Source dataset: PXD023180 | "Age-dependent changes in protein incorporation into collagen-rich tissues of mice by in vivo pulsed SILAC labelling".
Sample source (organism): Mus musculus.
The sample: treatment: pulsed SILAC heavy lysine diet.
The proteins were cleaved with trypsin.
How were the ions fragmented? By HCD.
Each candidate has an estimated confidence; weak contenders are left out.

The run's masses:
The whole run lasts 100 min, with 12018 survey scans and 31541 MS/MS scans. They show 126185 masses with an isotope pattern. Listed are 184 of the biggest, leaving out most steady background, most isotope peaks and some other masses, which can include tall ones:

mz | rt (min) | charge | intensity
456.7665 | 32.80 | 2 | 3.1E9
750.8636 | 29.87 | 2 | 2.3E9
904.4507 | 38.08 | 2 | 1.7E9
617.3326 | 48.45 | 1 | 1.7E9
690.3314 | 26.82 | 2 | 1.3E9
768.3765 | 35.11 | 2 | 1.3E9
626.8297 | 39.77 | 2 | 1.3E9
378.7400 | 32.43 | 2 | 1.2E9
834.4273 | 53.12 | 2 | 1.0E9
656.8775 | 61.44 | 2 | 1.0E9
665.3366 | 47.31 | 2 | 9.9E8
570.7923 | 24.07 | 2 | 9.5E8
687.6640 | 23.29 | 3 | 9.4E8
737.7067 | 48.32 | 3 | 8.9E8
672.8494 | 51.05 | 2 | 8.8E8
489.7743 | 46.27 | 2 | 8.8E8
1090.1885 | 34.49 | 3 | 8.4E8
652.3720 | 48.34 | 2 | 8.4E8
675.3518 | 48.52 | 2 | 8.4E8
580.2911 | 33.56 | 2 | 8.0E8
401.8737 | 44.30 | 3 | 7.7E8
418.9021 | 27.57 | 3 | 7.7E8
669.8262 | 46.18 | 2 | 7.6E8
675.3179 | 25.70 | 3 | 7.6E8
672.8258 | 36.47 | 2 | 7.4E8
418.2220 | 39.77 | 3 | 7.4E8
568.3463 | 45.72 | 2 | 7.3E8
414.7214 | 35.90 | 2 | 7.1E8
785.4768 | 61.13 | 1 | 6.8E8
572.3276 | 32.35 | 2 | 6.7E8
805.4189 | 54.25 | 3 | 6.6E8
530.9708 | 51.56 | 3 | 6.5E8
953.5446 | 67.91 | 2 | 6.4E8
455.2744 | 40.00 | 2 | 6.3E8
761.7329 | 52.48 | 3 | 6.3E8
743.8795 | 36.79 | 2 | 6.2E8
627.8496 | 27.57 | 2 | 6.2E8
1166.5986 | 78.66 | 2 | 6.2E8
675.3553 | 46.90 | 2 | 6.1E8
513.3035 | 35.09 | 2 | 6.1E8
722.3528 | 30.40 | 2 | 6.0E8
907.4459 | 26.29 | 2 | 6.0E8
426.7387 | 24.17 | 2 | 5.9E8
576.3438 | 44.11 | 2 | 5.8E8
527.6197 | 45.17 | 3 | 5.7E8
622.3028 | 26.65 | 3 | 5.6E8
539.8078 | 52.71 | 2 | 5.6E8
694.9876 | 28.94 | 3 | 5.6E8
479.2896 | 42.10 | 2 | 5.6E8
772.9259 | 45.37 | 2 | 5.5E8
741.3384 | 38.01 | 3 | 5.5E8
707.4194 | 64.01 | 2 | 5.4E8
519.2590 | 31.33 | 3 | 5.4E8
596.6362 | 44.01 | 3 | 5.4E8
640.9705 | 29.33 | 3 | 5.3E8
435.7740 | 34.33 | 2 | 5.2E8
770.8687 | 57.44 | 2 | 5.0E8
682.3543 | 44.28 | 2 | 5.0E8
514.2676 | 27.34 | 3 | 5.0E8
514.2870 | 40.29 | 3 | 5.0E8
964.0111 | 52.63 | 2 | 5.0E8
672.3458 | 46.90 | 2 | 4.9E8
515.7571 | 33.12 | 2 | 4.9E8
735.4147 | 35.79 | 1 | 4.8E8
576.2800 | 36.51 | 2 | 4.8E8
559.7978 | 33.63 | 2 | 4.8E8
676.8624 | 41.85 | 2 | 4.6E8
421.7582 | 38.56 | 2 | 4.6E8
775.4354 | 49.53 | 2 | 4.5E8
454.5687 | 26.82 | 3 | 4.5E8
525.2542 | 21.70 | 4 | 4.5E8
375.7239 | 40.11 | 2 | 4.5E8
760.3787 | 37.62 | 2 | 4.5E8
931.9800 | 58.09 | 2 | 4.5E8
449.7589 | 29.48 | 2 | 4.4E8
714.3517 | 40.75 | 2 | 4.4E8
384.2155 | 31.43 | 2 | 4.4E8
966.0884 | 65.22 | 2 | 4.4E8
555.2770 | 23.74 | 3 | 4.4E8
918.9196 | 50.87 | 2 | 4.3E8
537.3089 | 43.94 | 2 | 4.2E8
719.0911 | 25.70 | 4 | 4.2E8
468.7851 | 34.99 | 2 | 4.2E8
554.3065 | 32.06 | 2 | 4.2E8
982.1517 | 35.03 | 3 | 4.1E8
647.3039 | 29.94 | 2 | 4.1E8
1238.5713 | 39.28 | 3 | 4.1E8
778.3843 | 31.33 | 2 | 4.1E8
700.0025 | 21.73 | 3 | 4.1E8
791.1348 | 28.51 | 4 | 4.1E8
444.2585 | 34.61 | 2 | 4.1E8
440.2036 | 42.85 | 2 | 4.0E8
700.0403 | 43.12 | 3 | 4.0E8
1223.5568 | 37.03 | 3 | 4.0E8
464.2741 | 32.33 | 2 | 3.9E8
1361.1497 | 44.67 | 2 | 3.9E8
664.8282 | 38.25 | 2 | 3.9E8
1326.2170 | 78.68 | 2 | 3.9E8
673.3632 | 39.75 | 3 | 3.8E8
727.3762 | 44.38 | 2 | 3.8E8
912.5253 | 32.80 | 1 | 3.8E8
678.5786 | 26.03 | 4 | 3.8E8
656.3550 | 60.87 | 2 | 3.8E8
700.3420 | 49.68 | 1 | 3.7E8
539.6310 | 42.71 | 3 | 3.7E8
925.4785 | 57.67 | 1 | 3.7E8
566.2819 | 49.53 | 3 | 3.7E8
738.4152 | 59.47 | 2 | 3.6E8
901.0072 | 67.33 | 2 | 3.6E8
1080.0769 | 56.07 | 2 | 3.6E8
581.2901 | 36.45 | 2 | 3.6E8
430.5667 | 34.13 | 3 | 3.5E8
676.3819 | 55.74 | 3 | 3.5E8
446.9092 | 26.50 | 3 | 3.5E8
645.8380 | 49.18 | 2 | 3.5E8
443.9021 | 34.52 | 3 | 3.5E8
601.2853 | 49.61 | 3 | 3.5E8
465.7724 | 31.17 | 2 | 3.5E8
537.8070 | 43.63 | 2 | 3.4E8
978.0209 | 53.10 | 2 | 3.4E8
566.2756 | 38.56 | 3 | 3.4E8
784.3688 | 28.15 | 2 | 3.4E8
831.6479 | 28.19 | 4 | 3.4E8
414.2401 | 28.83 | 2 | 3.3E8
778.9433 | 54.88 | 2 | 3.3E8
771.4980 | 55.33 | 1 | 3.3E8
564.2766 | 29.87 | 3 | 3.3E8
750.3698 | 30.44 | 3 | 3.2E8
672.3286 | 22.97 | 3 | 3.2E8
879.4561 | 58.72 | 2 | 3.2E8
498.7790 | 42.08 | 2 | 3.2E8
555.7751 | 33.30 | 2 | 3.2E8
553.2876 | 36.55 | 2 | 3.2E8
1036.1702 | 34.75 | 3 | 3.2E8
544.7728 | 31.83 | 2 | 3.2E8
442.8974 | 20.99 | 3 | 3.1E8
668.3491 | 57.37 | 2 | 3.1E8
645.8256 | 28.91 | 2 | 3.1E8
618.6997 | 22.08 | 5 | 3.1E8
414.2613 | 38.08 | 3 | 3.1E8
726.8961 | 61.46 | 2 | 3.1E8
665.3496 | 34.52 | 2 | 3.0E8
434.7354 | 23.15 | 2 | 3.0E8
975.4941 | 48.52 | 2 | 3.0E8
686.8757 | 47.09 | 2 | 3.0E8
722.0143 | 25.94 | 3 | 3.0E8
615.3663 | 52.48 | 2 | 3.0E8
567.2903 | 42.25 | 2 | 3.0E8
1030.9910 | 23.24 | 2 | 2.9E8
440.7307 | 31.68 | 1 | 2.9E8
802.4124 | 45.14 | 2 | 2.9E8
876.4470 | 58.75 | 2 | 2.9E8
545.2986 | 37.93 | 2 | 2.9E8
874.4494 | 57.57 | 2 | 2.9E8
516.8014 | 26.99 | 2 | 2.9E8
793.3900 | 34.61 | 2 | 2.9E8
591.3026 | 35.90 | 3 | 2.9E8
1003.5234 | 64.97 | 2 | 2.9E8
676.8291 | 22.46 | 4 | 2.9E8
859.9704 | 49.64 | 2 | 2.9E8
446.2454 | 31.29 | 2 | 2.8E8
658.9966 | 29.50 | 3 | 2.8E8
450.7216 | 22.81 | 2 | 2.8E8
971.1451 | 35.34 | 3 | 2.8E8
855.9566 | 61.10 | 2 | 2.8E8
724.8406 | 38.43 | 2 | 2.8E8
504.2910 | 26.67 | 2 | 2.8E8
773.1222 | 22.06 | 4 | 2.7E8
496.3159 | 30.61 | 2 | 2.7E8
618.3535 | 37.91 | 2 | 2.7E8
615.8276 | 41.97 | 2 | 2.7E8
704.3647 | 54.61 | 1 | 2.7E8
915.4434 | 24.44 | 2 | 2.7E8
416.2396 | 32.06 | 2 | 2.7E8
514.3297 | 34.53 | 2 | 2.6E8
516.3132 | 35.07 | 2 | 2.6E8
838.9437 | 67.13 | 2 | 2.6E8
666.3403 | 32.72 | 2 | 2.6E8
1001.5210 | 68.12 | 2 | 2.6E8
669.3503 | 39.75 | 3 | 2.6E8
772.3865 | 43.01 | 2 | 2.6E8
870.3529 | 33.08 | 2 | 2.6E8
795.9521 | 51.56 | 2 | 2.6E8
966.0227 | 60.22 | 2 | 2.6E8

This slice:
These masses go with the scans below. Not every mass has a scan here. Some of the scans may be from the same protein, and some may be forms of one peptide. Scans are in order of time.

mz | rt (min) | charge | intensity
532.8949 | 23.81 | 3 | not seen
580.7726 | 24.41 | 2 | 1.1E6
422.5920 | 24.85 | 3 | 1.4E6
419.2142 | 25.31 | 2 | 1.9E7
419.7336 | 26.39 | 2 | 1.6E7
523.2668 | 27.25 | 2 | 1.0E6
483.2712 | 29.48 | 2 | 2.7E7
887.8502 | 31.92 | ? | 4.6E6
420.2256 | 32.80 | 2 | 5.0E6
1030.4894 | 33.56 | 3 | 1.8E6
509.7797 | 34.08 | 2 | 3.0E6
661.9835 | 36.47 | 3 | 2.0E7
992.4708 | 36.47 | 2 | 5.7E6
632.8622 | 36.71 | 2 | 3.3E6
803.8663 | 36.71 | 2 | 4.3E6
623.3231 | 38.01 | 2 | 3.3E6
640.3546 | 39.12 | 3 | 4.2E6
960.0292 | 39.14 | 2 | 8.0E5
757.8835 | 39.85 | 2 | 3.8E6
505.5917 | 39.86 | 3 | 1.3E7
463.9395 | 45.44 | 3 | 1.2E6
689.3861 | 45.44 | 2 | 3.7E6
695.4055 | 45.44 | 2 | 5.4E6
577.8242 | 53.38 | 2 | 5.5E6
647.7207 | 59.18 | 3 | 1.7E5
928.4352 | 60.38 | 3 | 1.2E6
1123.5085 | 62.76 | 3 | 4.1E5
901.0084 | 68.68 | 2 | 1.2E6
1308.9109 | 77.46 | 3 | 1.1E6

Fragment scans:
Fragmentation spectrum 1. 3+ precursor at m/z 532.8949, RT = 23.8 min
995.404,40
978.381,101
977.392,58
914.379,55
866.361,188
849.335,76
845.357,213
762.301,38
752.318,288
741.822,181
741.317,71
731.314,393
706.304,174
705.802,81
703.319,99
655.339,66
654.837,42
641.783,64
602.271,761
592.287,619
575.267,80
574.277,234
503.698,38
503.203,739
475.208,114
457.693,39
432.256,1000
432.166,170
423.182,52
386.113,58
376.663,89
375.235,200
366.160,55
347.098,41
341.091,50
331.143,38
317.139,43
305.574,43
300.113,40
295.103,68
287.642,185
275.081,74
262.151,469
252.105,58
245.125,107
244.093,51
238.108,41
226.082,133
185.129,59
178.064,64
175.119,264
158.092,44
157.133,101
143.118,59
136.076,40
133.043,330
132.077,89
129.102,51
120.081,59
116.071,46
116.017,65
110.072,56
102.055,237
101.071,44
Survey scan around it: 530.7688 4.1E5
Matched peaks:
432.256 → y(4)+
602.271 → b(5)+
503.203 → b(4)+
592.287 → y(5)+
262.151 → y(2)+
731.314 → b(6)+
133.043 → a(1)+
752.318 → y(6)+
175.119 → y(1)+
102.055 → immonium E
574.277 → y(5)-H2O+
845.357 → b(7)+
375.235 → y(3)+
866.361 → y(7)+
287.642 → y(5)-H2O++
432.166 → b(3)+
226.082 → int EN-H2O
475.208 → a(4)+
245.125 → y(2)-NH3+
978.381 → y(8)-NH3+
703.319 → a(6)+
376.663 → y(6)++
575.267 → y(5)-NH3+
849.335 → y(7)-NH3+
275.081 → int NC[Carbamidomethyl]
977.392 → y(8)-H2O+
252.105 → b(4)++
366.160 → b(6)++
423.182 → b(7)++
244.093 → int EN
158.092 → y(1)-NH3+
317.139 → b(2)+
300.113 → b(2)-NH3+
995.404 → y(8)+
331.143 → int C[Carbamidomethyl]GI
First choice: C[Carbamidomethyl]RDAVENC[Carbamidomethyl]C[Carbamidomethyl]GISR
Posterior probability: 99%

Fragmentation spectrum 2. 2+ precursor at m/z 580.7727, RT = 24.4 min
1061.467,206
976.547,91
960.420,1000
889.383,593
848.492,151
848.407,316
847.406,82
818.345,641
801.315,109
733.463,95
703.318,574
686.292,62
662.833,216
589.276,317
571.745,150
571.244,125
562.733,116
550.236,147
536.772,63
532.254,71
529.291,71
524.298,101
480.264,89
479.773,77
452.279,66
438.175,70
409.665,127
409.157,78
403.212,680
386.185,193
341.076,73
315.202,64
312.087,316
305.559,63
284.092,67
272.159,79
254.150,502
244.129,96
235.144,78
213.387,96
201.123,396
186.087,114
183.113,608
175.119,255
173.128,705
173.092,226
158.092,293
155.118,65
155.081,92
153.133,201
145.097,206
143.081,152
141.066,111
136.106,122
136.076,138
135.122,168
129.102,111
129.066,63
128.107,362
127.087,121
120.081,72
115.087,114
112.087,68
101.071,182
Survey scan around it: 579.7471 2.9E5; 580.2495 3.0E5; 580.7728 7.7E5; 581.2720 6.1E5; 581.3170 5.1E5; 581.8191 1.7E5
Matched peaks:
960.420 → y(9)+
173.128 → a(2)+
403.212 → y(3)+
818.345 → y(7)+
183.113 → b(2)-H2O+
889.383 → y(8)+
703.318 → y(6)+
254.150 → b(3)-H2O+
201.123 → b(2)+
589.276 → y(5)+
158.092 → y(1)-NH3+
175.119 → y(1)+
173.092 → int TA
1061.467 → y(10)+
145.097 → int TA-CO
386.185 → y(3)-NH3+
143.081 → int AA
115.087 → int AA-CO
801.315 → y(7)-NH3+
244.129 → int TAA
155.081 → int TA-H2O
272.159 → b(3)+
532.254 → y(4)+
112.087 → immonium R-NH3
686.292 → y(6)-NH3+
First choice: VTAADNGEPMR
Posterior probability: 99%

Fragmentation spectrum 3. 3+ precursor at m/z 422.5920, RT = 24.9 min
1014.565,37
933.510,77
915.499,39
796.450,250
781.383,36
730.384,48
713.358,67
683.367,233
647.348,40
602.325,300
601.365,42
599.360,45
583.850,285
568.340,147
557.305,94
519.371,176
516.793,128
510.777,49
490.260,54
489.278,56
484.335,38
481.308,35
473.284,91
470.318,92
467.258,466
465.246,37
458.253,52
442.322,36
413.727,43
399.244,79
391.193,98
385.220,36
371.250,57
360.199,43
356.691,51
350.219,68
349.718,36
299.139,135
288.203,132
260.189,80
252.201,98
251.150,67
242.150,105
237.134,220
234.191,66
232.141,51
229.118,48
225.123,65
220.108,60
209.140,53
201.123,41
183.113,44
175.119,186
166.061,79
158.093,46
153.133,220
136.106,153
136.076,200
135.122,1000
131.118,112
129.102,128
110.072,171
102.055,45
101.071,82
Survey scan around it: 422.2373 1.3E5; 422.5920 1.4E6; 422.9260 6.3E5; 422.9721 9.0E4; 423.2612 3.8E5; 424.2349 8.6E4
Matched peaks:
135.122 → y(1)-H2O+
467.258 → y(8)++
583.850 → y(10)++
796.450 → y(7)+
683.367 → y(6)+
153.133 → y(1)+
110.072 → immonium H
136.106 → y(1)-NH3+
568.340 → y(5)+
516.793 → y(9)++
252.201 → y(2)+
470.318 → b(4)+
101.071 → immonium Q
933.510 → y(8)+
350.219 → int VHL
234.191 → b(2)+
371.250 → int K[Label:13C(6)]VH
458.253 → y(8)-H2O++
915.499 → y(8)-H2O+
484.335 → int K[Label:13C(6)]VHL
1014.565 → b(9)+
465.246 → int VHLD
349.718 → b(6)++
442.322 → a(4)+
481.308 → y(4)+
First choice: VK[Label:13C(6)]VHLDSTQVK[Label:13C(6)]
Posterior probability: 99%

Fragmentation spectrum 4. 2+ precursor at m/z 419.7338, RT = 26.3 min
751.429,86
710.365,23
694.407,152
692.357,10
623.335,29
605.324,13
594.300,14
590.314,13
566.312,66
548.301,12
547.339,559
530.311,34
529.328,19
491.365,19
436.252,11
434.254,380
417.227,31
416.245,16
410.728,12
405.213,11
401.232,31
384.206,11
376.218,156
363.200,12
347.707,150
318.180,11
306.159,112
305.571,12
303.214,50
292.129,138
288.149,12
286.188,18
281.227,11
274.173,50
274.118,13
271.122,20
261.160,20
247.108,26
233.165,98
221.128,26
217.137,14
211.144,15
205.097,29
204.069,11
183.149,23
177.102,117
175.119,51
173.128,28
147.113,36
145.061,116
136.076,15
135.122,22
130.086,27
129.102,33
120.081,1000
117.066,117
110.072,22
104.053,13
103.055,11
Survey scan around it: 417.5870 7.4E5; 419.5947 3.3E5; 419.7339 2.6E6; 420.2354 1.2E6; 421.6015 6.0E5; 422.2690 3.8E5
Matched peaks:
120.081 → immonium F
547.339 → y(4)+
434.254 → y(3)+
376.218 → y(6)++
694.407 → y(5)+
347.707 → y(5)++
292.129 → b(3)+
117.066 → a(2)+
177.102 → int GF-CO
145.061 → b(2)+
233.165 → int FL-CO
751.429 → y(6)+
303.214 → y(2)+
274.173 → y(4)++
147.113 → y(1)+
530.311 → y(4)-NH3+
129.102 → y(1)-H2O+
401.232 → int LMR
417.227 → y(3)-NH3+
205.097 → int GF
130.086 → y(1)-NH3+
261.160 → int FL
529.328 → y(4)-H2O+
286.188 → y(2)-NH3+
416.245 → y(3)-H2O+
274.118 → b(3)-H2O+
104.053 → immonium M
410.728 → precursor-H2O++
548.301 → int FLMR
288.149 → int MR
405.213 → b(4)+
318.180 → int GFL
692.357 → b(6)+
First choice: SGFLMRK
Posterior probability: 99%

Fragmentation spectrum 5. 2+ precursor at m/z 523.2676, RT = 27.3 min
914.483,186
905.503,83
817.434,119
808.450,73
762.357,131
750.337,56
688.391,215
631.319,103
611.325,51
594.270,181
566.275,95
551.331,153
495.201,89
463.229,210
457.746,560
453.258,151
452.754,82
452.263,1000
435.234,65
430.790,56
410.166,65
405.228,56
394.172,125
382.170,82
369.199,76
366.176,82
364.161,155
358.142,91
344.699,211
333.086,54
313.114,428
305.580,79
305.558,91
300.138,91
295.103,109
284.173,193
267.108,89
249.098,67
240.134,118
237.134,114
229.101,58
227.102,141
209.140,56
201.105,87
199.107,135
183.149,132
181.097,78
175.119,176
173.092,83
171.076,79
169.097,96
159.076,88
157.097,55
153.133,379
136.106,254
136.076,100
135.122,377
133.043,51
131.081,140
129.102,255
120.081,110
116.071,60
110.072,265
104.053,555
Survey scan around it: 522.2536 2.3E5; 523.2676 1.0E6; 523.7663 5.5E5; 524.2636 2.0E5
Matched peaks:
452.263 → y(4)+
457.746 → y(8)++
104.053 → immonium M
153.133 → y(1)+
135.122 → y(1)-H2O+
110.072 → immonium H
136.106 → y(1)-NH3+
688.391 → y(6)+
344.699 → y(6)++
463.229 → int PEHV
284.173 → y(2)+
914.483 → y(8)+
594.270 → b(5)+
364.161 → int PEH
551.331 → y(5)+
453.258 → y(4)+ M+1
227.102 → int PE
199.107 → int PE-CO
762.357 → b(7)+
817.434 → y(7)+
237.134 → int HV
631.319 → int PEHVPA
169.097 → int PA
566.275 → a(5)+
300.138 → int PAM
358.142 → b(3)+
267.108 → int EH
495.201 → b(4)+
201.105 → a(2)+
366.176 → int EHV
249.098 → int EH-H2O
435.234 → y(4)-NH3+
229.101 → b(2)+
405.228 → int HVPA
209.140 → int HV-CO
First choice: MPEHVPAMK[Label:13C(6)]
Posterior probability: 99%

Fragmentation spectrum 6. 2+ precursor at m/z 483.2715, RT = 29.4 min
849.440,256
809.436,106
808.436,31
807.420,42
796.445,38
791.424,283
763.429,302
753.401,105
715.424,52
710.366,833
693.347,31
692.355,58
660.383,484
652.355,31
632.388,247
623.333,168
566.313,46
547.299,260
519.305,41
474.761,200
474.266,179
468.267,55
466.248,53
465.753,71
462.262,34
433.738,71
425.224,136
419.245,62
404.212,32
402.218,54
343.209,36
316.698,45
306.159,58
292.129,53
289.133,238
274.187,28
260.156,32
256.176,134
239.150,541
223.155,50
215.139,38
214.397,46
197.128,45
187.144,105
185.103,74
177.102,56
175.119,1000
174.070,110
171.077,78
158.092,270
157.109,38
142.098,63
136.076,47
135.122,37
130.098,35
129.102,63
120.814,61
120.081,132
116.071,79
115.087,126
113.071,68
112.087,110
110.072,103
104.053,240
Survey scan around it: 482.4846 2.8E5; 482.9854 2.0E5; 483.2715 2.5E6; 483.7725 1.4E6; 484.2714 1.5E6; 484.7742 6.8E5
Matched peaks:
175.119 → y(1)+
710.366 → y(6)+
239.150 → b(2)-NH3+
660.383 → b(6)+
763.429 → a(7)+
791.424 → b(7)+
158.092 → y(1)-NH3+
547.299 → b(5)+
849.440 → y(7)-NH3+
632.388 → a(6)+
104.053 → immonium M
289.133 → y(2)-NH3+
474.761 → precursor-NH3++
474.266 → precursor-H2O++
623.333 → y(5)+
425.224 → y(7)-NH3++
256.176 → b(2)+
120.081 → immonium F
112.087 → immonium R-NH3
433.738 → y(7)++
419.245 → y(3)+
692.355 → y(6)-H2O+
306.159 → y(2)+
402.218 → y(3)-NH3+
292.129 → int SGF
566.313 → y(4)+
519.305 → a(5)+
157.109 → y(1)-H2O+
343.209 → b(3)+
693.347 → y(6)-H2O+ M+1
First choice: VRSGFLMR
Posterior probability: 99%

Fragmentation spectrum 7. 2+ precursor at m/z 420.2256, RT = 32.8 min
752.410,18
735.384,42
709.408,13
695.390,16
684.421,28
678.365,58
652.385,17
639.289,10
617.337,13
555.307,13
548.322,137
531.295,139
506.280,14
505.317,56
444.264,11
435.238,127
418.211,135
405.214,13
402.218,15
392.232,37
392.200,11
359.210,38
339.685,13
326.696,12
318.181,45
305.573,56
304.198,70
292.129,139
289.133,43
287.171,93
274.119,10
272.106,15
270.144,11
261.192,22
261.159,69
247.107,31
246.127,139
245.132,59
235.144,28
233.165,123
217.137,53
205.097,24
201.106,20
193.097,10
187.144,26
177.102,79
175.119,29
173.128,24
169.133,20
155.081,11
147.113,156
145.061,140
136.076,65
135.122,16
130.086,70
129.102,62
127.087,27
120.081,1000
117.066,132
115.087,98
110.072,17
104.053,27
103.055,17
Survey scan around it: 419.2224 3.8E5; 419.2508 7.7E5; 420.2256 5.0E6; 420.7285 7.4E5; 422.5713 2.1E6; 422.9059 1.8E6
Relative to scan 4, the neutral mass is about 0.98 Da heavier. Shared peaks include scan 4's b(2)+, b(3)+, b(4)+ and y(1)+. Shifted by that mass: scan 4's y(2)+ to 304.198, y(3)+ to 435.238, y(4)+ to 548.322, y(5)+ to 695.390, y(6)+ to 752.410.
Matched peaks:
120.081 → immonium F
147.113 → y(1)+
145.061 → b(2)+
531.295 → y(4)-NH3+
292.129 → b(3)+
548.322 → y(4)+
418.211 → y(3)-NH3+
117.066 → a(2)+
435.238 → y(3)+
233.165 → int FL-CO
287.171 → y(2)-NH3+
177.102 → int GF-CO
304.198 → y(2)+
130.086 → y(1)-NH3+
261.159 → int FL
129.102 → y(1)-H2O+
245.132 → int LM
678.365 → y(5)-NH3+
217.137 → int LM-CO
318.181 → int GFL
289.133 → int MR[Deamidated]
735.384 → y(6)-NH3+
104.053 → immonium M
205.097 → int GF
752.410 → y(6)+
695.390 → y(5)+
402.218 → int LMR[Deamidated]
405.214 → b(4)+
339.685 → y(5)-NH3++
392.200 → int FLM
274.119 → b(3)-H2O+
First choice: SGFLMR[Deamidated]K
Posterior probability: 90%

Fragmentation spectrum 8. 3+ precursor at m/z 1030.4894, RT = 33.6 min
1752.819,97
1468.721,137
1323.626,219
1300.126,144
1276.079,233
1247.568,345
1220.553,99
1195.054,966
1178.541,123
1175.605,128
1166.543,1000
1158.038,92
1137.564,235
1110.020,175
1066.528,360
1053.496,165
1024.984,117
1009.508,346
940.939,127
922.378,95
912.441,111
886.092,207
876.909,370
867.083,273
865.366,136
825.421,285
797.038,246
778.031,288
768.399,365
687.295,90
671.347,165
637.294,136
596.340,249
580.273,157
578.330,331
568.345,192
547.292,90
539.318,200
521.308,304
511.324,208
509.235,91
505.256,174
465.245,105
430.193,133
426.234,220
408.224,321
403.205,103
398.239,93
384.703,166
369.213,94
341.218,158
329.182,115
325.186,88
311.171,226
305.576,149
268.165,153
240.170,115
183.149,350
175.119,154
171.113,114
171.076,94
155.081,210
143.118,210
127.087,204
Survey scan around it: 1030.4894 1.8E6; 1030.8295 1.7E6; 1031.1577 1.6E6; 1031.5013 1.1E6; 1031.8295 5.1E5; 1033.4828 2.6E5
Matched peaks: none
First choice: unknown

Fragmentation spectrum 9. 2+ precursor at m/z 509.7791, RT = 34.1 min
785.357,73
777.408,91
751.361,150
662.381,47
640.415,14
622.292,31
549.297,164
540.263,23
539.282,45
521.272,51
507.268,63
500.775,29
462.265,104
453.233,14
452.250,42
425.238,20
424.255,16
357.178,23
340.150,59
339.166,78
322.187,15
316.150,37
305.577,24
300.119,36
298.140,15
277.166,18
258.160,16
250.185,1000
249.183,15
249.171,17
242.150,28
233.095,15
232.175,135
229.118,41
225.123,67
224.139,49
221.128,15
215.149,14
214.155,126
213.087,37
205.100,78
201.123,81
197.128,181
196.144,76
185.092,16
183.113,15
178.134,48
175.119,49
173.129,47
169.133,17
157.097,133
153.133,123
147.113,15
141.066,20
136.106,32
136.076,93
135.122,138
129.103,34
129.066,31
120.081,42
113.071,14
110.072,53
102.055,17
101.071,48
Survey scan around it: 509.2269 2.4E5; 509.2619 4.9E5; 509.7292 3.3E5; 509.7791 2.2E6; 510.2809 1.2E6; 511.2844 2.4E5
Matched peaks:
250.185 → y(2)+
549.297 → y(5)+
751.361 → b(7)-H2O+
135.122 → y(1)-H2O+
232.175 → y(2)-H2O+
157.097 → int SP-CO
214.155 → a(2)+
153.133 → y(1)+
462.265 → y(4)+
777.408 → y(7)+
201.123 → int LS
339.166 → b(3)-H2O+
225.123 → b(2)-NH3+
340.150 → b(3)-NH3+
224.139 → b(2)-H2O+
101.071 → a(1)+
662.381 → y(6)+
173.129 → int LS-CO
539.282 → b(5)-H2O+
452.250 → b(4)-H2O+
229.118 → int LD
213.087 → int PD
316.150 → int DLS
300.119 → int SPD
136.106 → y(1)-NH3+
500.775 → precursor-H2O++
242.150 → b(2)+
540.263 → b(5)-NH3+
357.178 → b(3)+
185.092 → int SP
183.113 → int LS-H2O
298.140 → int DLS-H2O
453.233 → b(4)-NH3+
First choice: QLDLSPDPK[Label:13C(6)]
Posterior probability: 99%

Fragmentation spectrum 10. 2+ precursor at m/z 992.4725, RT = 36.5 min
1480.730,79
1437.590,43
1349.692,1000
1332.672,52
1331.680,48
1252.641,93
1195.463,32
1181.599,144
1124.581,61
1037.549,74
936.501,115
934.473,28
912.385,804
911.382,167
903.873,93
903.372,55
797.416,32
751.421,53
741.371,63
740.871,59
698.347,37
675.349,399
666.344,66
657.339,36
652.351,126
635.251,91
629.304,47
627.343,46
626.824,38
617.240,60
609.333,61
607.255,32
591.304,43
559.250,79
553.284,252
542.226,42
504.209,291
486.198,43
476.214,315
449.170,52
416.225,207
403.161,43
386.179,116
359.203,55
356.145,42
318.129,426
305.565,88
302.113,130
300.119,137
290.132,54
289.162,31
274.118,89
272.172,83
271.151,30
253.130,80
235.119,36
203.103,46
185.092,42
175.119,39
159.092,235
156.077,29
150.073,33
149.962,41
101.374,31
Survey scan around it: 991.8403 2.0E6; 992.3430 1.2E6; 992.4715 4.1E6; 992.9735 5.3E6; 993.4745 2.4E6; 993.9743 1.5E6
Matched peaks:
1349.692 → y(14)+
318.129 → b(3)+
675.349 → y(14)++
476.214 → a(4)+
504.209 → b(4)+
553.284 → y(5)+
159.092 → immonium W
416.225 → y(4)+
1181.599 → y(12)+
300.119 → b(3)-H2O+
302.113 → int DW
652.351 → y(6)+
936.501 → y(9)+
1252.641 → y(13)+
635.251 → b(5)+
274.118 → int DW-CO
272.172 → y(2)+
1480.730 → y(15)+
1037.549 → y(10)+
666.344 → y(14)-H2O++
741.371 → y(15)++ M+1
1124.581 → y(11)+
617.240 → b(5)-H2O+
740.871 → y(15)++
359.203 → y(3)+
290.132 → a(3)+
751.421 → y(7)+
1332.672 → y(14)-NH3+
1331.680 → y(14)-H2O+
203.103 → b(2)+
403.161 → int TDW
591.304 → y(12)++
486.198 → b(4)-H2O+
185.092 → b(2)-H2O+
175.119 → y(1)+
626.824 → y(13)++
607.255 → a(5)+
First choice: TTDWMPAGSTGQVVHGSPR
Posterior probability: 99%

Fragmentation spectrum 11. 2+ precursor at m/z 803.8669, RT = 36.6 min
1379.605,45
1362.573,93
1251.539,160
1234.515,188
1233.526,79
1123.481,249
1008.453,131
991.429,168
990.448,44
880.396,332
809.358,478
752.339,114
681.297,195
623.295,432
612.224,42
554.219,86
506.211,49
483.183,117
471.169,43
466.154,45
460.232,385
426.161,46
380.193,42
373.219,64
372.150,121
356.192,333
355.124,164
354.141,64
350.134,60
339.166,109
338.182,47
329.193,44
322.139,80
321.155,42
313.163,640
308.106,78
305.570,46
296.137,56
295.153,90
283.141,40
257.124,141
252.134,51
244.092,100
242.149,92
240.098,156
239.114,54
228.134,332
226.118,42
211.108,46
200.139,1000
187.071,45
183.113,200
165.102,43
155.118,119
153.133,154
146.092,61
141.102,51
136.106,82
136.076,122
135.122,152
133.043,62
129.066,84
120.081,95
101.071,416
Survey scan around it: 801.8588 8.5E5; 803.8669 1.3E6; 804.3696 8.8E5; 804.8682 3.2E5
Matched peaks:
200.139 → a(2)+
313.163 → y(2)+
809.358 → y(6)+
623.295 → y(4)+
101.071 → immonium Q
460.232 → y(3)+
356.192 → b(3)+
880.396 → y(7)+
228.134 → b(2)+
1123.481 → y(9)+
681.297 → y(11)-H2O++
1234.515 → y(10)-NH3+
991.429 → y(8)-NH3+
1251.539 → y(10)+
153.133 → y(1)+
135.122 → y(1)-H2O+
257.124 → int QQ
1008.453 → y(8)+
136.076 → immonium Y
372.150 → int QQD
752.339 → y(5)+
339.166 → b(3)-NH3+
244.092 → int QD
120.081 → immonium F
1362.573 → y(11)-NH3+
242.149 → int LQ
295.153 → y(2)-H2O+
129.066 → int AG
136.106 → y(1)-NH3+
1233.526 → y(10)-H2O+
308.106 → int FC[Carbamidomethyl]
133.043 → immonium C(cam)
350.134 → int GEY
296.137 → y(2)-NH3+
338.182 → b(3)-H2O+
211.108 → b(2)-NH3+
187.071 → int GE
1379.605 → y(11)+
990.448 → y(8)-H2O+
471.169 → int YFC[Carbamidomethyl]
First choice: NLQQDQAGEYFC[Carbamidomethyl]K[Label:13C(6)]
Posterior probability: 99%

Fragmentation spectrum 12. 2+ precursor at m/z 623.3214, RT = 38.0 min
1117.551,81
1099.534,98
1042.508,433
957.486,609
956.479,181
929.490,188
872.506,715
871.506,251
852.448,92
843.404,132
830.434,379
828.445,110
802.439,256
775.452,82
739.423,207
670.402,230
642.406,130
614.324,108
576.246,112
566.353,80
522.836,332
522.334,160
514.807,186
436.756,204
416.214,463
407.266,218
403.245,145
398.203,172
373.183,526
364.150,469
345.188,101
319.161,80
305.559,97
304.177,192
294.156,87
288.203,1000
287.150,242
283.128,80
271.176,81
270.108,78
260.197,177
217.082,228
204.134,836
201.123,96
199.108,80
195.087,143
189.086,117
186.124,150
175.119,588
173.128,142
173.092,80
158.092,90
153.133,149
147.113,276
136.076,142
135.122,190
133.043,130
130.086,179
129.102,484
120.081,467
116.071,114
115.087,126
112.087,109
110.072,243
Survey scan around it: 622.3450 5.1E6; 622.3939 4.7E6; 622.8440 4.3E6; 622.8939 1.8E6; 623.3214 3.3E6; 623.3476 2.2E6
Matched peaks:
204.134 → y(2)+
129.102 → y(1)-H2O+
120.081 → immonium F
416.214 → y(4)+
1042.508 → b(9)+
830.434 → b(7)+
147.113 → y(1)+
802.439 → a(7)+
287.150 → b(2)-NH3+
670.402 → b(6)+
304.177 → b(2)+
130.086 → y(1)-NH3+
398.203 → y(4)-H2O+
186.124 → y(2)-H2O+
403.245 → b(3)+
843.404 → y(8)+
133.043 → immonium C(cam)
642.406 → a(6)+
576.246 → y(5)+
112.087 → immonium R-NH3
614.324 → precursor-H2O++
1099.534 → b(10)+
319.161 → y(3)+
270.108 → int PDG
First choice: FRVPGLC[Carbamidomethyl]PDGK
Posterior probability: 99%

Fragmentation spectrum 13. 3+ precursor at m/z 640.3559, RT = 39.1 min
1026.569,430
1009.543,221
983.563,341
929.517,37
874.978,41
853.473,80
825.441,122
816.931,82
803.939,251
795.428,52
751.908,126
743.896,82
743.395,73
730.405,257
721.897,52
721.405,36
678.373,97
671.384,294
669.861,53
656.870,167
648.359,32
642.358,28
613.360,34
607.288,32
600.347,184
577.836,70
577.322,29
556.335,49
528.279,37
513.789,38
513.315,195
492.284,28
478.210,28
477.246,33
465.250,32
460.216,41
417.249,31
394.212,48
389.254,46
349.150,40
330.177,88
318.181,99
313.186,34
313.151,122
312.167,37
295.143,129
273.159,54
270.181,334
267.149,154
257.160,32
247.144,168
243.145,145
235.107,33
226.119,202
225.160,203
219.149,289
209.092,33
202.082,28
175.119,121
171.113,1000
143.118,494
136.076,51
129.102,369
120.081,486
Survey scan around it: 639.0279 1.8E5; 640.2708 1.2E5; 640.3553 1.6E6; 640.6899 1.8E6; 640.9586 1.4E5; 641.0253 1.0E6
Matched peaks:
171.113 → b(2)+
143.118 → a(2)+
120.081 → immonium F
1026.569 → y(9)+
270.181 → b(3)+
671.384 → y(6)+
219.149 → int VF-CO
1009.543 → y(9)-NH3+
226.119 → int PQ
513.315 → y(4)+
600.347 → y(5)+
247.144 → int VF
267.149 → int FF-CO
243.145 → int NK
295.143 → int FF
751.908 → y(13)++
825.441 → y(14)++
313.151 → int SPQ
175.119 → y(1)+
318.181 → int AVF
678.373 → y(12)++
330.177 → int SNK
743.896 → b(14)-H2O++ M+1
816.931 → y(14)-NH3++
743.395 → b(14)-H2O++
577.836 → y(10)++
669.861 → y(12)-NH3++
394.212 → int VFF
389.254 → a(4)+
874.978 → y(15)++
349.150 → int FSN
513.789 → y(9)++
312.167 → int SNK-H2O
929.517 → y(8)+
477.246 → int FSNK
235.107 → int FS
257.160 → y(4)++
465.250 → int AVFF
417.249 → b(4)+
202.082 → int SN
First choice: VAVFFSNKPTR[Deamidated]ASPQLR
Posterior probability: 95%

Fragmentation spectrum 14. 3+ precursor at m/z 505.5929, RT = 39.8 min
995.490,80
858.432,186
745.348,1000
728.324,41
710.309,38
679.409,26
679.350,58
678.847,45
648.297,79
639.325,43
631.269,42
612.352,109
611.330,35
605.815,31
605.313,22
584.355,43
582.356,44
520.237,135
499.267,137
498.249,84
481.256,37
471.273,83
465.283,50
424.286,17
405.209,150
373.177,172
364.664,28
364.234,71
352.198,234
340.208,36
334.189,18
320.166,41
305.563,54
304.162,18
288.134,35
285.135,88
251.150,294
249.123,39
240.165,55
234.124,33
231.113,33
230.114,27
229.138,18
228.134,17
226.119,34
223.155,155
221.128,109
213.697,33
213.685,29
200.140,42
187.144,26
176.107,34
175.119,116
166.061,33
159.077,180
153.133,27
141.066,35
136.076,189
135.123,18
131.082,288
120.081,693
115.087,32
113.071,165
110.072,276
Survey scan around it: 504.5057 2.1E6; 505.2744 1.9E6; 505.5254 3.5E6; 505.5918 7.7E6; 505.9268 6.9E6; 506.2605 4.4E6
Matched peaks:
745.348 → y(6)+
120.081 → immonium F
251.150 → int LH
131.082 → a(2)+
110.072 → immonium H
352.198 → int TLH
858.432 → y(7)+
159.077 → b(2)+
373.177 → y(6)++
223.155 → int LH-CO
405.209 → y(3)+
499.267 → int FTLH
520.237 → y(4)+
175.119 → y(1)+
221.128 → int TF-CO
995.490 → y(8)+
648.297 → y(5)+
364.234 → int LHI
679.350 → y(11)++ M+1
465.283 → int TLHI
678.847 → y(11)++
639.325 → b(6)-H2O+
631.269 → y(5)-NH3+
320.166 → b(6)-H2O++
728.324 → y(6)-NH3+
249.123 → int TF
288.134 → b(3)-H2O+
141.066 → b(2)-H2O+
226.119 → int PQ
231.113 → int TF-H2O
605.815 → y(10)++ M+1
364.664 → y(6)-NH3++
605.313 → y(10)++
304.162 → y(2)+
334.189 → int TLH-H2O
First choice: GTFTLHIPQDTER
Posterior probability: 99%

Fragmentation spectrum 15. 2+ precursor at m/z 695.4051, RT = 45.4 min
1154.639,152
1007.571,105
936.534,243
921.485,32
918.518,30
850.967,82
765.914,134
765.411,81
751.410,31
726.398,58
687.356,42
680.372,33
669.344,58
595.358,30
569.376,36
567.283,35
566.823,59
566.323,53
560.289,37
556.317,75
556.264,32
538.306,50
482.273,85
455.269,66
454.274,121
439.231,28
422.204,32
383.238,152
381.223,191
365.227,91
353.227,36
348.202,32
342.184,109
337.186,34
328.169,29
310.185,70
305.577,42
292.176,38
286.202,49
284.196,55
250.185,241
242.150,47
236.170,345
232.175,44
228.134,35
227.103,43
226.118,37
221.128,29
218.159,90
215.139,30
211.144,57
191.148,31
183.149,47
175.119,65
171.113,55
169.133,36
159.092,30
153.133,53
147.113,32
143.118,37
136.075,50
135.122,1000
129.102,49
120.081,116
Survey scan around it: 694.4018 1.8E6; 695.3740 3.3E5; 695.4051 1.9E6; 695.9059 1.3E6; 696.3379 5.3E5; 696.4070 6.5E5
Matched peaks:
135.122 → y(1)-H2O+
236.170 → b(2)+
936.534 → y(8)+
250.185 → y(2)+
381.223 → y(3)+
1154.639 → y(10)+
383.238 → b(3)+
454.274 → b(4)+
120.081 → immonium F
342.184 → int PIM
1007.571 → y(9)+
365.227 → b(3)-H2O+
218.159 → b(2)-H2O+
482.273 → y(4)+
556.317 → int PIMIT
455.269 → int PIMI
726.398 → y(6)+
153.133 → y(1)+
232.175 → y(2)-H2O+
687.356 → int PIMITM
353.227 → int K[Label:13C(6)]FA
595.358 → y(5)+
918.518 → y(8)-H2O+
First choice: TK[Label:13C(6)]FAPIMITMPK[Label:13C(6)]
Posterior probability: 99%

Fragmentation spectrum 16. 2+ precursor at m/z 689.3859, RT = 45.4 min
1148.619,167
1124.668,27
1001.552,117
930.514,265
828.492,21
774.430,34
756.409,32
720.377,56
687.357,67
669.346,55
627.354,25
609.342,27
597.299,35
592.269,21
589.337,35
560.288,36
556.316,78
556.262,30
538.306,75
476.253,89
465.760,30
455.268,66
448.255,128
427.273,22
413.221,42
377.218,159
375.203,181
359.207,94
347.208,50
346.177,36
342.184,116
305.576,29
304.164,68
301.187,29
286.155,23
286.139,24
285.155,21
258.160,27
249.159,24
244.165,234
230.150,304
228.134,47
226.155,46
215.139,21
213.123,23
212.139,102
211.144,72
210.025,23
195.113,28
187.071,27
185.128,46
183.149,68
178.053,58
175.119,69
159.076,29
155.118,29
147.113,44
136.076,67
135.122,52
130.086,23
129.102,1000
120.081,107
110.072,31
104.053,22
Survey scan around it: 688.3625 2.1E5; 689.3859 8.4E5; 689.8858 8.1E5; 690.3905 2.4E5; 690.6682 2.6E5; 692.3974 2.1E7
Matched peaks:
129.102 → y(1)-H2O+
230.150 → b(2)+
930.514 → y(8)+
244.165 → y(2)+
375.203 → y(3)+
1148.619 → y(10)+
377.218 → b(3)+
448.255 → b(4)+
1001.552 → y(9)+
342.184 → int PIM
120.081 → immonium F
212.139 → b(2)-H2O+
359.207 → b(3)-H2O+
476.253 → y(4)+
556.316 → int PIMIT
211.144 → int PI
183.149 → int PI-CO
687.357 → int PIMITM
455.268 → int PIMI
720.377 → y(6)+
347.208 → int KFA
226.155 → y(2)-H2O+
147.113 → y(1)+
413.221 → int APIM
346.177 → int MIT
589.337 → y(5)+
465.760 → y(8)++
213.123 → b(2)-NH3+
130.086 → y(1)-NH3+
104.053 → immonium M
215.139 → int IT
First choice: TKFAPIMITMPK
Posterior probability: 99%

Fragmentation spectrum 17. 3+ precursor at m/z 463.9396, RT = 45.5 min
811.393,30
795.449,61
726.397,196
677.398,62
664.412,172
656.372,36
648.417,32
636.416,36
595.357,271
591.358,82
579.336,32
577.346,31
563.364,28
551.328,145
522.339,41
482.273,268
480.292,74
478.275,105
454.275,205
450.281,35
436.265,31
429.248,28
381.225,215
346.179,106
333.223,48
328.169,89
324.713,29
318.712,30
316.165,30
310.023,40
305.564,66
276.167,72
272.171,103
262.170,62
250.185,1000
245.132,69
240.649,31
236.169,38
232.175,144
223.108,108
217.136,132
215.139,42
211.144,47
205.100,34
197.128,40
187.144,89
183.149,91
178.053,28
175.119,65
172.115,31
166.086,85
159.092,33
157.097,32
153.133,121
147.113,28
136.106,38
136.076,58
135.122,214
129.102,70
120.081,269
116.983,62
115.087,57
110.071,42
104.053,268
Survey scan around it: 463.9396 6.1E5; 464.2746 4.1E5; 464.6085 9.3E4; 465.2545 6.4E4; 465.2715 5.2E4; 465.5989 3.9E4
The same neutral mass as scan 15, in a different charge state and at about the same time. Recurring here: that scan's b(2)+, b(4)+, y(1)+, y(2)+, y(3)+, y(4)+, y(5)+ and y(6)+.
Matched peaks:
250.185 → y(2)+
595.357 → y(5)+
120.081 → immonium F
104.053 → immonium M
482.273 → y(4)+
381.225 → y(3)+
135.122 → y(1)-H2O+
454.275 → b(4)+
726.397 → y(6)+
664.412 → b(6)+
551.328 → b(5)+
232.175 → y(2)-H2O+
217.136 → int IM-CO
153.133 → y(1)+
346.179 → int MIT
183.149 → int PI-CO
328.169 → int MIT-H2O
187.144 → int IT-CO
276.167 → b(5)++
245.132 → int IM
795.449 → b(7)+
211.144 → int PI
215.139 → int IT
197.128 → int IT-H2O
236.169 → b(2)+
136.106 → y(1)-NH3+
636.416 → a(6)+
450.281 → int K[Label:13C(6)]FAP
436.265 → b(4)-H2O+
577.346 → y(5)-H2O+
316.165 → int FAP
429.248 → int FAPI
First choice: TK[Label:13C(6)]FAPIMITMPK[Label:13C(6)]
Posterior probability: 99%

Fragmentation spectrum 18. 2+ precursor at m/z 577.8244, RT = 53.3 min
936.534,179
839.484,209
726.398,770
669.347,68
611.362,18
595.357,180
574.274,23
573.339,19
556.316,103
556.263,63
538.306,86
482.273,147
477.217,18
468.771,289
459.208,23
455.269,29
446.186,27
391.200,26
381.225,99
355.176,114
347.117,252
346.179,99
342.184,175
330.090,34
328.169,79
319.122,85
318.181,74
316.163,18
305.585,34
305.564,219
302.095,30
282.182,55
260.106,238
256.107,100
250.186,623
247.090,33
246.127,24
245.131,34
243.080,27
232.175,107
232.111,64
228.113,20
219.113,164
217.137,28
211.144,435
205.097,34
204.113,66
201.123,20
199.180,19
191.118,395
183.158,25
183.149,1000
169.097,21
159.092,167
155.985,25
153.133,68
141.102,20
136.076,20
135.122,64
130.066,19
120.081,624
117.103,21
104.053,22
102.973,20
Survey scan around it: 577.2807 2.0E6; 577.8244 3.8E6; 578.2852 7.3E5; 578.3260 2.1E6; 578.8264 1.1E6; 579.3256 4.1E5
Against scan 15, this peptide measures about 235.16 Da lighter. The peaks in common include that scan's y(1)+, y(2)+, y(3)+, y(4)+, y(5)+, y(6)+ and y(8)+. Moved by the same mass: that scan's b(4)+ to 219.113 (b(2)+ here).
Matched peaks:
183.149 → int PI-CO
726.398 → y(6)+
120.081 → immonium F
250.186 → y(2)+
211.144 → int PI
191.118 → a(2)+
468.771 → y(8)++
839.484 → y(7)+
595.357 → y(5)+
936.534 → y(8)+
342.184 → int PIM
219.113 → b(2)+
482.273 → y(4)+
232.175 → y(2)-H2O+
556.316 → int PIMIT
381.225 → y(3)+
346.179 → int MIT
328.169 → int MIT-H2O
153.133 → y(1)+
135.122 → y(1)-H2O+
282.182 → int API
245.131 → int IM
455.269 → int PIMI
217.137 → int IM-CO
104.053 → immonium M
169.097 → int AP
141.102 → int AP-CO
477.217 → int MITM
316.163 → b(3)+
First choice: FAPIMITMPK[Label:13C(6)]
Posterior probability: 99%

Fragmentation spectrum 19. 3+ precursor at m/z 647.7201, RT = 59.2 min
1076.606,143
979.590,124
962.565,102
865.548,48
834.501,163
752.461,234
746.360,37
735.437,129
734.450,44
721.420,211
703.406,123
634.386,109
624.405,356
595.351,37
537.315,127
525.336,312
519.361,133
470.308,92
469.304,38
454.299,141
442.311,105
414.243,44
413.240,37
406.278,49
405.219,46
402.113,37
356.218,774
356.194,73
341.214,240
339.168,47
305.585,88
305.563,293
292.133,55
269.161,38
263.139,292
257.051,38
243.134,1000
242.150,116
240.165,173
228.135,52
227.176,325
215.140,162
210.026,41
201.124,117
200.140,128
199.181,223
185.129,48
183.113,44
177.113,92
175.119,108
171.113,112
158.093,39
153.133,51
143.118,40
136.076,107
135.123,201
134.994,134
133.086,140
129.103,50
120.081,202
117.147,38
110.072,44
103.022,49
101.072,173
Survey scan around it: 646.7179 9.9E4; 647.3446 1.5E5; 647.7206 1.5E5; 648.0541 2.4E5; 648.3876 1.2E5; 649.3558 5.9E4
Matched peaks:
624.405 → y(6)+
525.336 → y(5)+
341.214 → y(3)+
752.461 → y(7)+
721.420 → b(7)+
135.123 → y(1)-H2O+
240.165 → y(2)+
101.072 → immonium Q
834.501 → b(8)+
1076.606 → b(10)+
454.299 → y(4)+
519.361 → b(5)+
735.437 → y(7)-NH3+
979.590 → y(9)+
703.406 → b(7)-H2O+
171.113 → y(3)++
634.386 → b(6)+
962.565 → b(9)+
356.194 → int IQN
153.133 → y(1)+
406.278 → b(4)+
865.548 → y(8)+
734.450 → y(7)-H2O+
413.240 → int ALLD
595.351 → b(11)++
First choice: K[Label:13C(6)]SALLDSIQNLQVALTSK[Label:13C(6)]
Posterior probability: 99%

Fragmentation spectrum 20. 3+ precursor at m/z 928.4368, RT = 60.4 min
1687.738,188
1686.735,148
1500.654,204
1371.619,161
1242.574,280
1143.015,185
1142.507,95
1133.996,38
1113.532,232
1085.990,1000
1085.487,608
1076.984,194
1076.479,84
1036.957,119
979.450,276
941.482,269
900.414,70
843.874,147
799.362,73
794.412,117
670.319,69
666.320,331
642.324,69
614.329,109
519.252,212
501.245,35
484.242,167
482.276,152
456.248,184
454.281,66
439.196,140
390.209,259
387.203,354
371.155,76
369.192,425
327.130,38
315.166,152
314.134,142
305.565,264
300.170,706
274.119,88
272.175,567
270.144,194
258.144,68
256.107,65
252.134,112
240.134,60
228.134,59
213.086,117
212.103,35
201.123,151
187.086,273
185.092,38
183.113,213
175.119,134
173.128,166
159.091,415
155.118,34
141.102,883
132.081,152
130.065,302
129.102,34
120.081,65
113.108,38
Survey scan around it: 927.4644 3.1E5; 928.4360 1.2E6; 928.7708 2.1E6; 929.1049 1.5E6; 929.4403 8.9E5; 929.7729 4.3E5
Matched peaks:
1085.990 → y(18)++ M+1
300.170 → b(2)+
1085.487 → y(18)++
272.175 → a(2)+
369.192 → b(3)-H2O+
159.091 → immonium W
387.203 → b(3)+
666.320 → y(5)+
1242.574 → y(10)+
979.450 → y(16)++
941.482 → y(7)+
390.209 → y(3)+
1113.532 → y(9)+
183.113 → int SL-H2O
519.252 → y(4)+
1500.654 → y(12)+
1076.984 → y(18)-NH3++
1687.738 → y(13)+ M+1
1143.015 → y(19)++ M+1
484.242 → int PDTGL
173.128 → int SL-CO
1371.619 → y(11)+
315.166 → int SLN
482.276 → b(4)-H2O+
201.123 → int SL
1686.735 → y(13)+
843.874 → y(13)++
314.134 → int PDT
175.119 → y(1)+
1036.957 → y(17)++
213.086 → int PD
794.412 → y(6)+
614.329 → b(5)+
1142.507 → y(19)++
274.119 → int WS
1076.479 → y(18)-H2O++
371.155 → int PDTG
900.414 → y(14)++
670.319 → int PDTGLW
120.081 → immonium F
256.107 → int WS-H2O
228.134 → int LN
185.092 → int PD-CO
327.130 → int NPD
1133.996 → y(19)-NH3++
212.103 → int NP
501.245 → y(4)-H2O+
First choice: LWSLNPDTGLWEEEGDFKFESQR
Posterior probability: 99%

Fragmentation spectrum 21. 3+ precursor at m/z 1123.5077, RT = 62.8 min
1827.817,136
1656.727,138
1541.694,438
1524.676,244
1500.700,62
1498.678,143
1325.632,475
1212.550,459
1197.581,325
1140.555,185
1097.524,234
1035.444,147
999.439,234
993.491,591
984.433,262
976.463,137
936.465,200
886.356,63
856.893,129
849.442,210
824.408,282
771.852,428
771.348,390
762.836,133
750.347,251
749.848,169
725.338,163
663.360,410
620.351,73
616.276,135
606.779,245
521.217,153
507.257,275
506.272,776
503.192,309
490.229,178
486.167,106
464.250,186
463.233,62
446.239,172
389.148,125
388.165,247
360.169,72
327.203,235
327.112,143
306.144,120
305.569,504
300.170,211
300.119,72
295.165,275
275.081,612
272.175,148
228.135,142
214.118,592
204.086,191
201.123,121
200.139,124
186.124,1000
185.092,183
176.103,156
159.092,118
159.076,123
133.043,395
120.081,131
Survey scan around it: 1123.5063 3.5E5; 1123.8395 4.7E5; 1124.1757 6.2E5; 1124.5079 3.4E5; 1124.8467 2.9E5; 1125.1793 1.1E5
Matched peaks:
186.124 → a(2)+
275.081 → int C[Carbamidomethyl]N
214.118 → b(2)+
993.491 → y(8)+
1325.632 → b(11)+
1212.550 → b(10)+
1541.694 → y(13)+
771.852 → y(13)++ M+1
663.360 → y(5)+
133.043 → immonium C(cam)
771.348 → y(13)++
1197.581 → y(10)+
503.192 → int DIC[Carbamidomethyl]N
824.408 → b(7)+
507.257 → y(4)+
984.433 → b(8)+
388.165 → int IC[Carbamidomethyl]N
606.779 → b(10)++
1524.676 → y(13)-NH3+
327.203 → b(3)+
1097.524 → b(9)+
849.442 → y(6)+
936.465 → y(7)+
1140.555 → y(9)+
185.092 → int PS
490.229 → y(4)-NH3+
725.338 → b(6)+
176.103 → y(1)+
228.135 → int NI
1656.727 → y(14)+
976.463 → y(8)-NH3+
1827.817 → b(15)+
762.836 → y(13)-NH3++
120.081 → immonium F
856.893 → b(14)++
389.148 → int C[Carbamidomethyl]LD
200.139 → int NI-CO
159.076 → y(1)-NH3+
306.144 → y(2)-NH3+
159.092 → immonium W
300.119 → int DPS
First choice: NVLTC[Carbamidomethyl]HVC[Carbamidomethyl]LDIC[Carbamidomethyl]NIDPSC[Carbamidomethyl]GFGSWRPSFR[Deamidated]
Posterior probability: 70%
Other candidates: NVLTC[Carbamidomethyl]HVC[Carbamidomethyl]LDIC[Carbamidomethyl]NIDPSC[Carbamidomethyl]GFGSWR[Deamidated]PSFR 20%
Too few site-determining ions to place the modification firmly.

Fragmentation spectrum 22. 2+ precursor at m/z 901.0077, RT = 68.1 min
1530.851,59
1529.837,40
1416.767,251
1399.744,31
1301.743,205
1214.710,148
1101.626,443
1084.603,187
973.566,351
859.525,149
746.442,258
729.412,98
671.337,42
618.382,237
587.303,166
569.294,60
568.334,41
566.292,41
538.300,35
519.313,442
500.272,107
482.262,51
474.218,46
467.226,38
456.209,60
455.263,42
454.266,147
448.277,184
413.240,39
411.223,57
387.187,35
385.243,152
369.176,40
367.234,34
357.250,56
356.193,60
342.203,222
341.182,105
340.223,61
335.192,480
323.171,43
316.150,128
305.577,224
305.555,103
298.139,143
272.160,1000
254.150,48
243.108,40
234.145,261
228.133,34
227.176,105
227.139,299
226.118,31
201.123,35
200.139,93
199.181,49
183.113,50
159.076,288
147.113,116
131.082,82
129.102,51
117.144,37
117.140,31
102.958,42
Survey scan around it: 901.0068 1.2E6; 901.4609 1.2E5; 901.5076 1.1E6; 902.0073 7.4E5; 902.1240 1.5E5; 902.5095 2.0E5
Matched peaks:
272.160 → b(3)+
335.192 → y(3)+
1101.626 → y(10)+
519.313 → y(5)+
973.566 → y(9)+
159.076 → b(2)+
234.145 → y(2)+
746.442 → y(7)+
1416.767 → y(13)+
618.382 → y(6)+
342.203 → int LLD
1301.743 → y(12)+
1084.603 → y(10)-NH3+
448.277 → y(4)+
587.303 → b(6)+
385.243 → b(4)+
859.525 → y(8)+
1214.710 → y(11)+
298.139 → int LDS-H2O
316.150 → int LDS
147.113 → y(1)+
500.272 → b(5)+
227.176 → int LL
729.412 → y(7)-NH3+
200.139 → int NL-CO
131.082 → a(2)+
569.294 → b(6)-H2O+
356.193 → int IQN
357.250 → a(4)+
482.262 → b(5)-H2O+
129.102 → y(1)-H2O+
183.113 → int SI-H2O
199.181 → int LL-CO
254.150 → b(3)-H2O+
455.263 → int NLQV
243.108 → int QN
413.240 → int ALLD
201.123 → int SI
228.133 → int NL
367.234 → b(4)-H2O+
1399.744 → y(13)-NH3+
First choice: SALLDSIQNLQVALTSK
Posterior probability: 99%

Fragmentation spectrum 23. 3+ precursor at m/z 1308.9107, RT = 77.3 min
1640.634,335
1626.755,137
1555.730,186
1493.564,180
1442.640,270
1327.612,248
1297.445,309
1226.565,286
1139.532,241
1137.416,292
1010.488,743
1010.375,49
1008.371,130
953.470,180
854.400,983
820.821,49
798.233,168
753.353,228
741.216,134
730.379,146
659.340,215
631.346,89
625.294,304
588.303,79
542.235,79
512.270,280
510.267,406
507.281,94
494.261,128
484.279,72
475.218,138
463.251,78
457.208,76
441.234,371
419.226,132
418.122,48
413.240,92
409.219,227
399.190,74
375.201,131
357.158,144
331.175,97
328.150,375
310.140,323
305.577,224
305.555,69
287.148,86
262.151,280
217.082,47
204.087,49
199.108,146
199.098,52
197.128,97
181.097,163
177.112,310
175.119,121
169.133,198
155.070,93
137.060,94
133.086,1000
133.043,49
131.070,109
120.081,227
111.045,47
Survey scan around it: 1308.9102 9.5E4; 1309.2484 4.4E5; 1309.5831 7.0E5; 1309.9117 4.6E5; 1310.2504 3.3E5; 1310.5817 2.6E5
Matched peaks:
854.400 → y(7)+
1010.488 → y(9)+
510.267 → y(4)+
328.150 → int PTE
441.234 → int PTEL
1640.634 → b(13)+
310.140 → int PTE-H2O
1297.445 → b(10)+
625.294 → y(5)+
1137.416 → b(9)+
1226.565 → y(11)+
262.151 → y(2)+
512.270 → int PTELA
1442.640 → y(13)+
1327.612 → y(12)+
1139.532 → y(10)+
753.353 → y(6)+
120.081 → immonium F
409.219 → y(3)+
659.340 → int PTELAF
169.133 → int PV-CO
1555.730 → y(14)+
953.470 → y(8)+
1493.564 → b(12)+
798.233 → b(6)+
181.097 → int PT-H2O
199.108 → int PT
357.158 → int C[Carbamidomethyl]PV
475.218 → int FPTE
1626.755 → y(15)+
741.216 → b(5)+
1008.371 → b(8)+
175.119 → y(1)+
197.128 → int PV
133.043 → a(1)+
418.122 → b(3)+
217.082 → int DT
First choice: C[Carbamidomethyl]PC[Carbamidomethyl]C[Carbamidomethyl]YGPLEC[Carbamidomethyl]PVFPTELAFALDTSEGVTQDTFSR
Posterior probability: 99%

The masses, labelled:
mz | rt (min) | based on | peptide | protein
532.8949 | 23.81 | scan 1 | C[Carbamidomethyl]RDAVENC[Carbamidomethyl]C[Carbamidomethyl]GISR | Cilp
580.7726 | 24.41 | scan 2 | VTAADNGEPMR | a variant or close relative of Cilp
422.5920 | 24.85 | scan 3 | VK[Label:13C(6)]VHLDSTQVK[Label:13C(6)] | Cilp
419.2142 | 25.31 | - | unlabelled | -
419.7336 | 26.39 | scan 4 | SGFLMRK | Col6a3
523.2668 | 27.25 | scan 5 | MPEHVPAMK[Label:13C(6)] | Cilp
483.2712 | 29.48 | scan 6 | VRSGFLMR | Col6a3
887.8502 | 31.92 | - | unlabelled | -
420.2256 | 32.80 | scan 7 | SGFLMR[Deamidated]K | Col6a3
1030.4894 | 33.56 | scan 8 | unlabelled | -
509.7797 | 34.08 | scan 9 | QLDLSPDPK[Label:13C(6)] | Col6a3
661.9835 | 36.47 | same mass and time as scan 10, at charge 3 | TTDWMPAGSTGQVVHGSPR | Cilp
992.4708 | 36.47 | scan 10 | TTDWMPAGSTGQVVHGSPR | Cilp
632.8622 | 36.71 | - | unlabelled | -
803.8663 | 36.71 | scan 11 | NLQQDQAGEYFC[Carbamidomethyl]K[Label:13C(6)] | Cilp
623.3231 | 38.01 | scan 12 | FRVPGLC[Carbamidomethyl]PDGK | Cilp
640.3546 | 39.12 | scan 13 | VAVFFSNKPTR[Deamidated]ASPQLR | Col6a3
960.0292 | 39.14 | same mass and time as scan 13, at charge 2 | VAVFFSNKPTR[Deamidated]ASPQLR | Col6a3
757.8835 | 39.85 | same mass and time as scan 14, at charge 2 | GTFTLHIPQDTER | Cilp
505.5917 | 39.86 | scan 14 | GTFTLHIPQDTER | Cilp
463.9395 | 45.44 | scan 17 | TK[Label:13C(6)]FAPIMITMPK[Label:13C(6)] | Cilp
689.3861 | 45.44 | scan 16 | TKFAPIMITMPK | Cilp
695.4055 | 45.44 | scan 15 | TK[Label:13C(6)]FAPIMITMPK[Label:13C(6)] | Cilp
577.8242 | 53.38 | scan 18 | FAPIMITMPK[Label:13C(6)] | Cilp
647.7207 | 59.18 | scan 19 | K[Label:13C(6)]SALLDSIQNLQVALTSK[Label:13C(6)] | Col6a3
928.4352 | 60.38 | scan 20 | LWSLNPDTGLWEEEGDFKFESQR | Cilp
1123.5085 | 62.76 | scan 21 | NVLTC[Carbamidomethyl]HVC[Carbamidomethyl]LDIC[Carbamidomethyl]NIDPSC[Carbamidomethyl]GFGSWRPSFR[Deamidated] (site uncertain) | Col6a3
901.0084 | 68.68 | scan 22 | SALLDSIQNLQVALTSK | Col6a3
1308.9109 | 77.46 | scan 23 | C[Carbamidomethyl]PC[Carbamidomethyl]C[Carbamidomethyl]YGPLEC[Carbamidomethyl]PVFPTELAFALDTSEGVTQDTFSR | Col6a3

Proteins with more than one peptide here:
- Scans 1, 2, 3, 5, 10, 11, 12, 14, 15, 16, 17, 18 and 20: 11 peptides of Cartilage intermediate layer protein 1 (Cilp, Q66K08) or of its close relatives.
- Scans 4, 6, 7, 9, 13, 19, 21, 22 and 23: 8 peptides of Collagen alpha-3(VI) chain (Col6a3, E9PWQ3). These scans cover residues 2384-2417, 2463-2480, 2499-2524, 2577-2604 and 2645-2653 of its 3284 residues.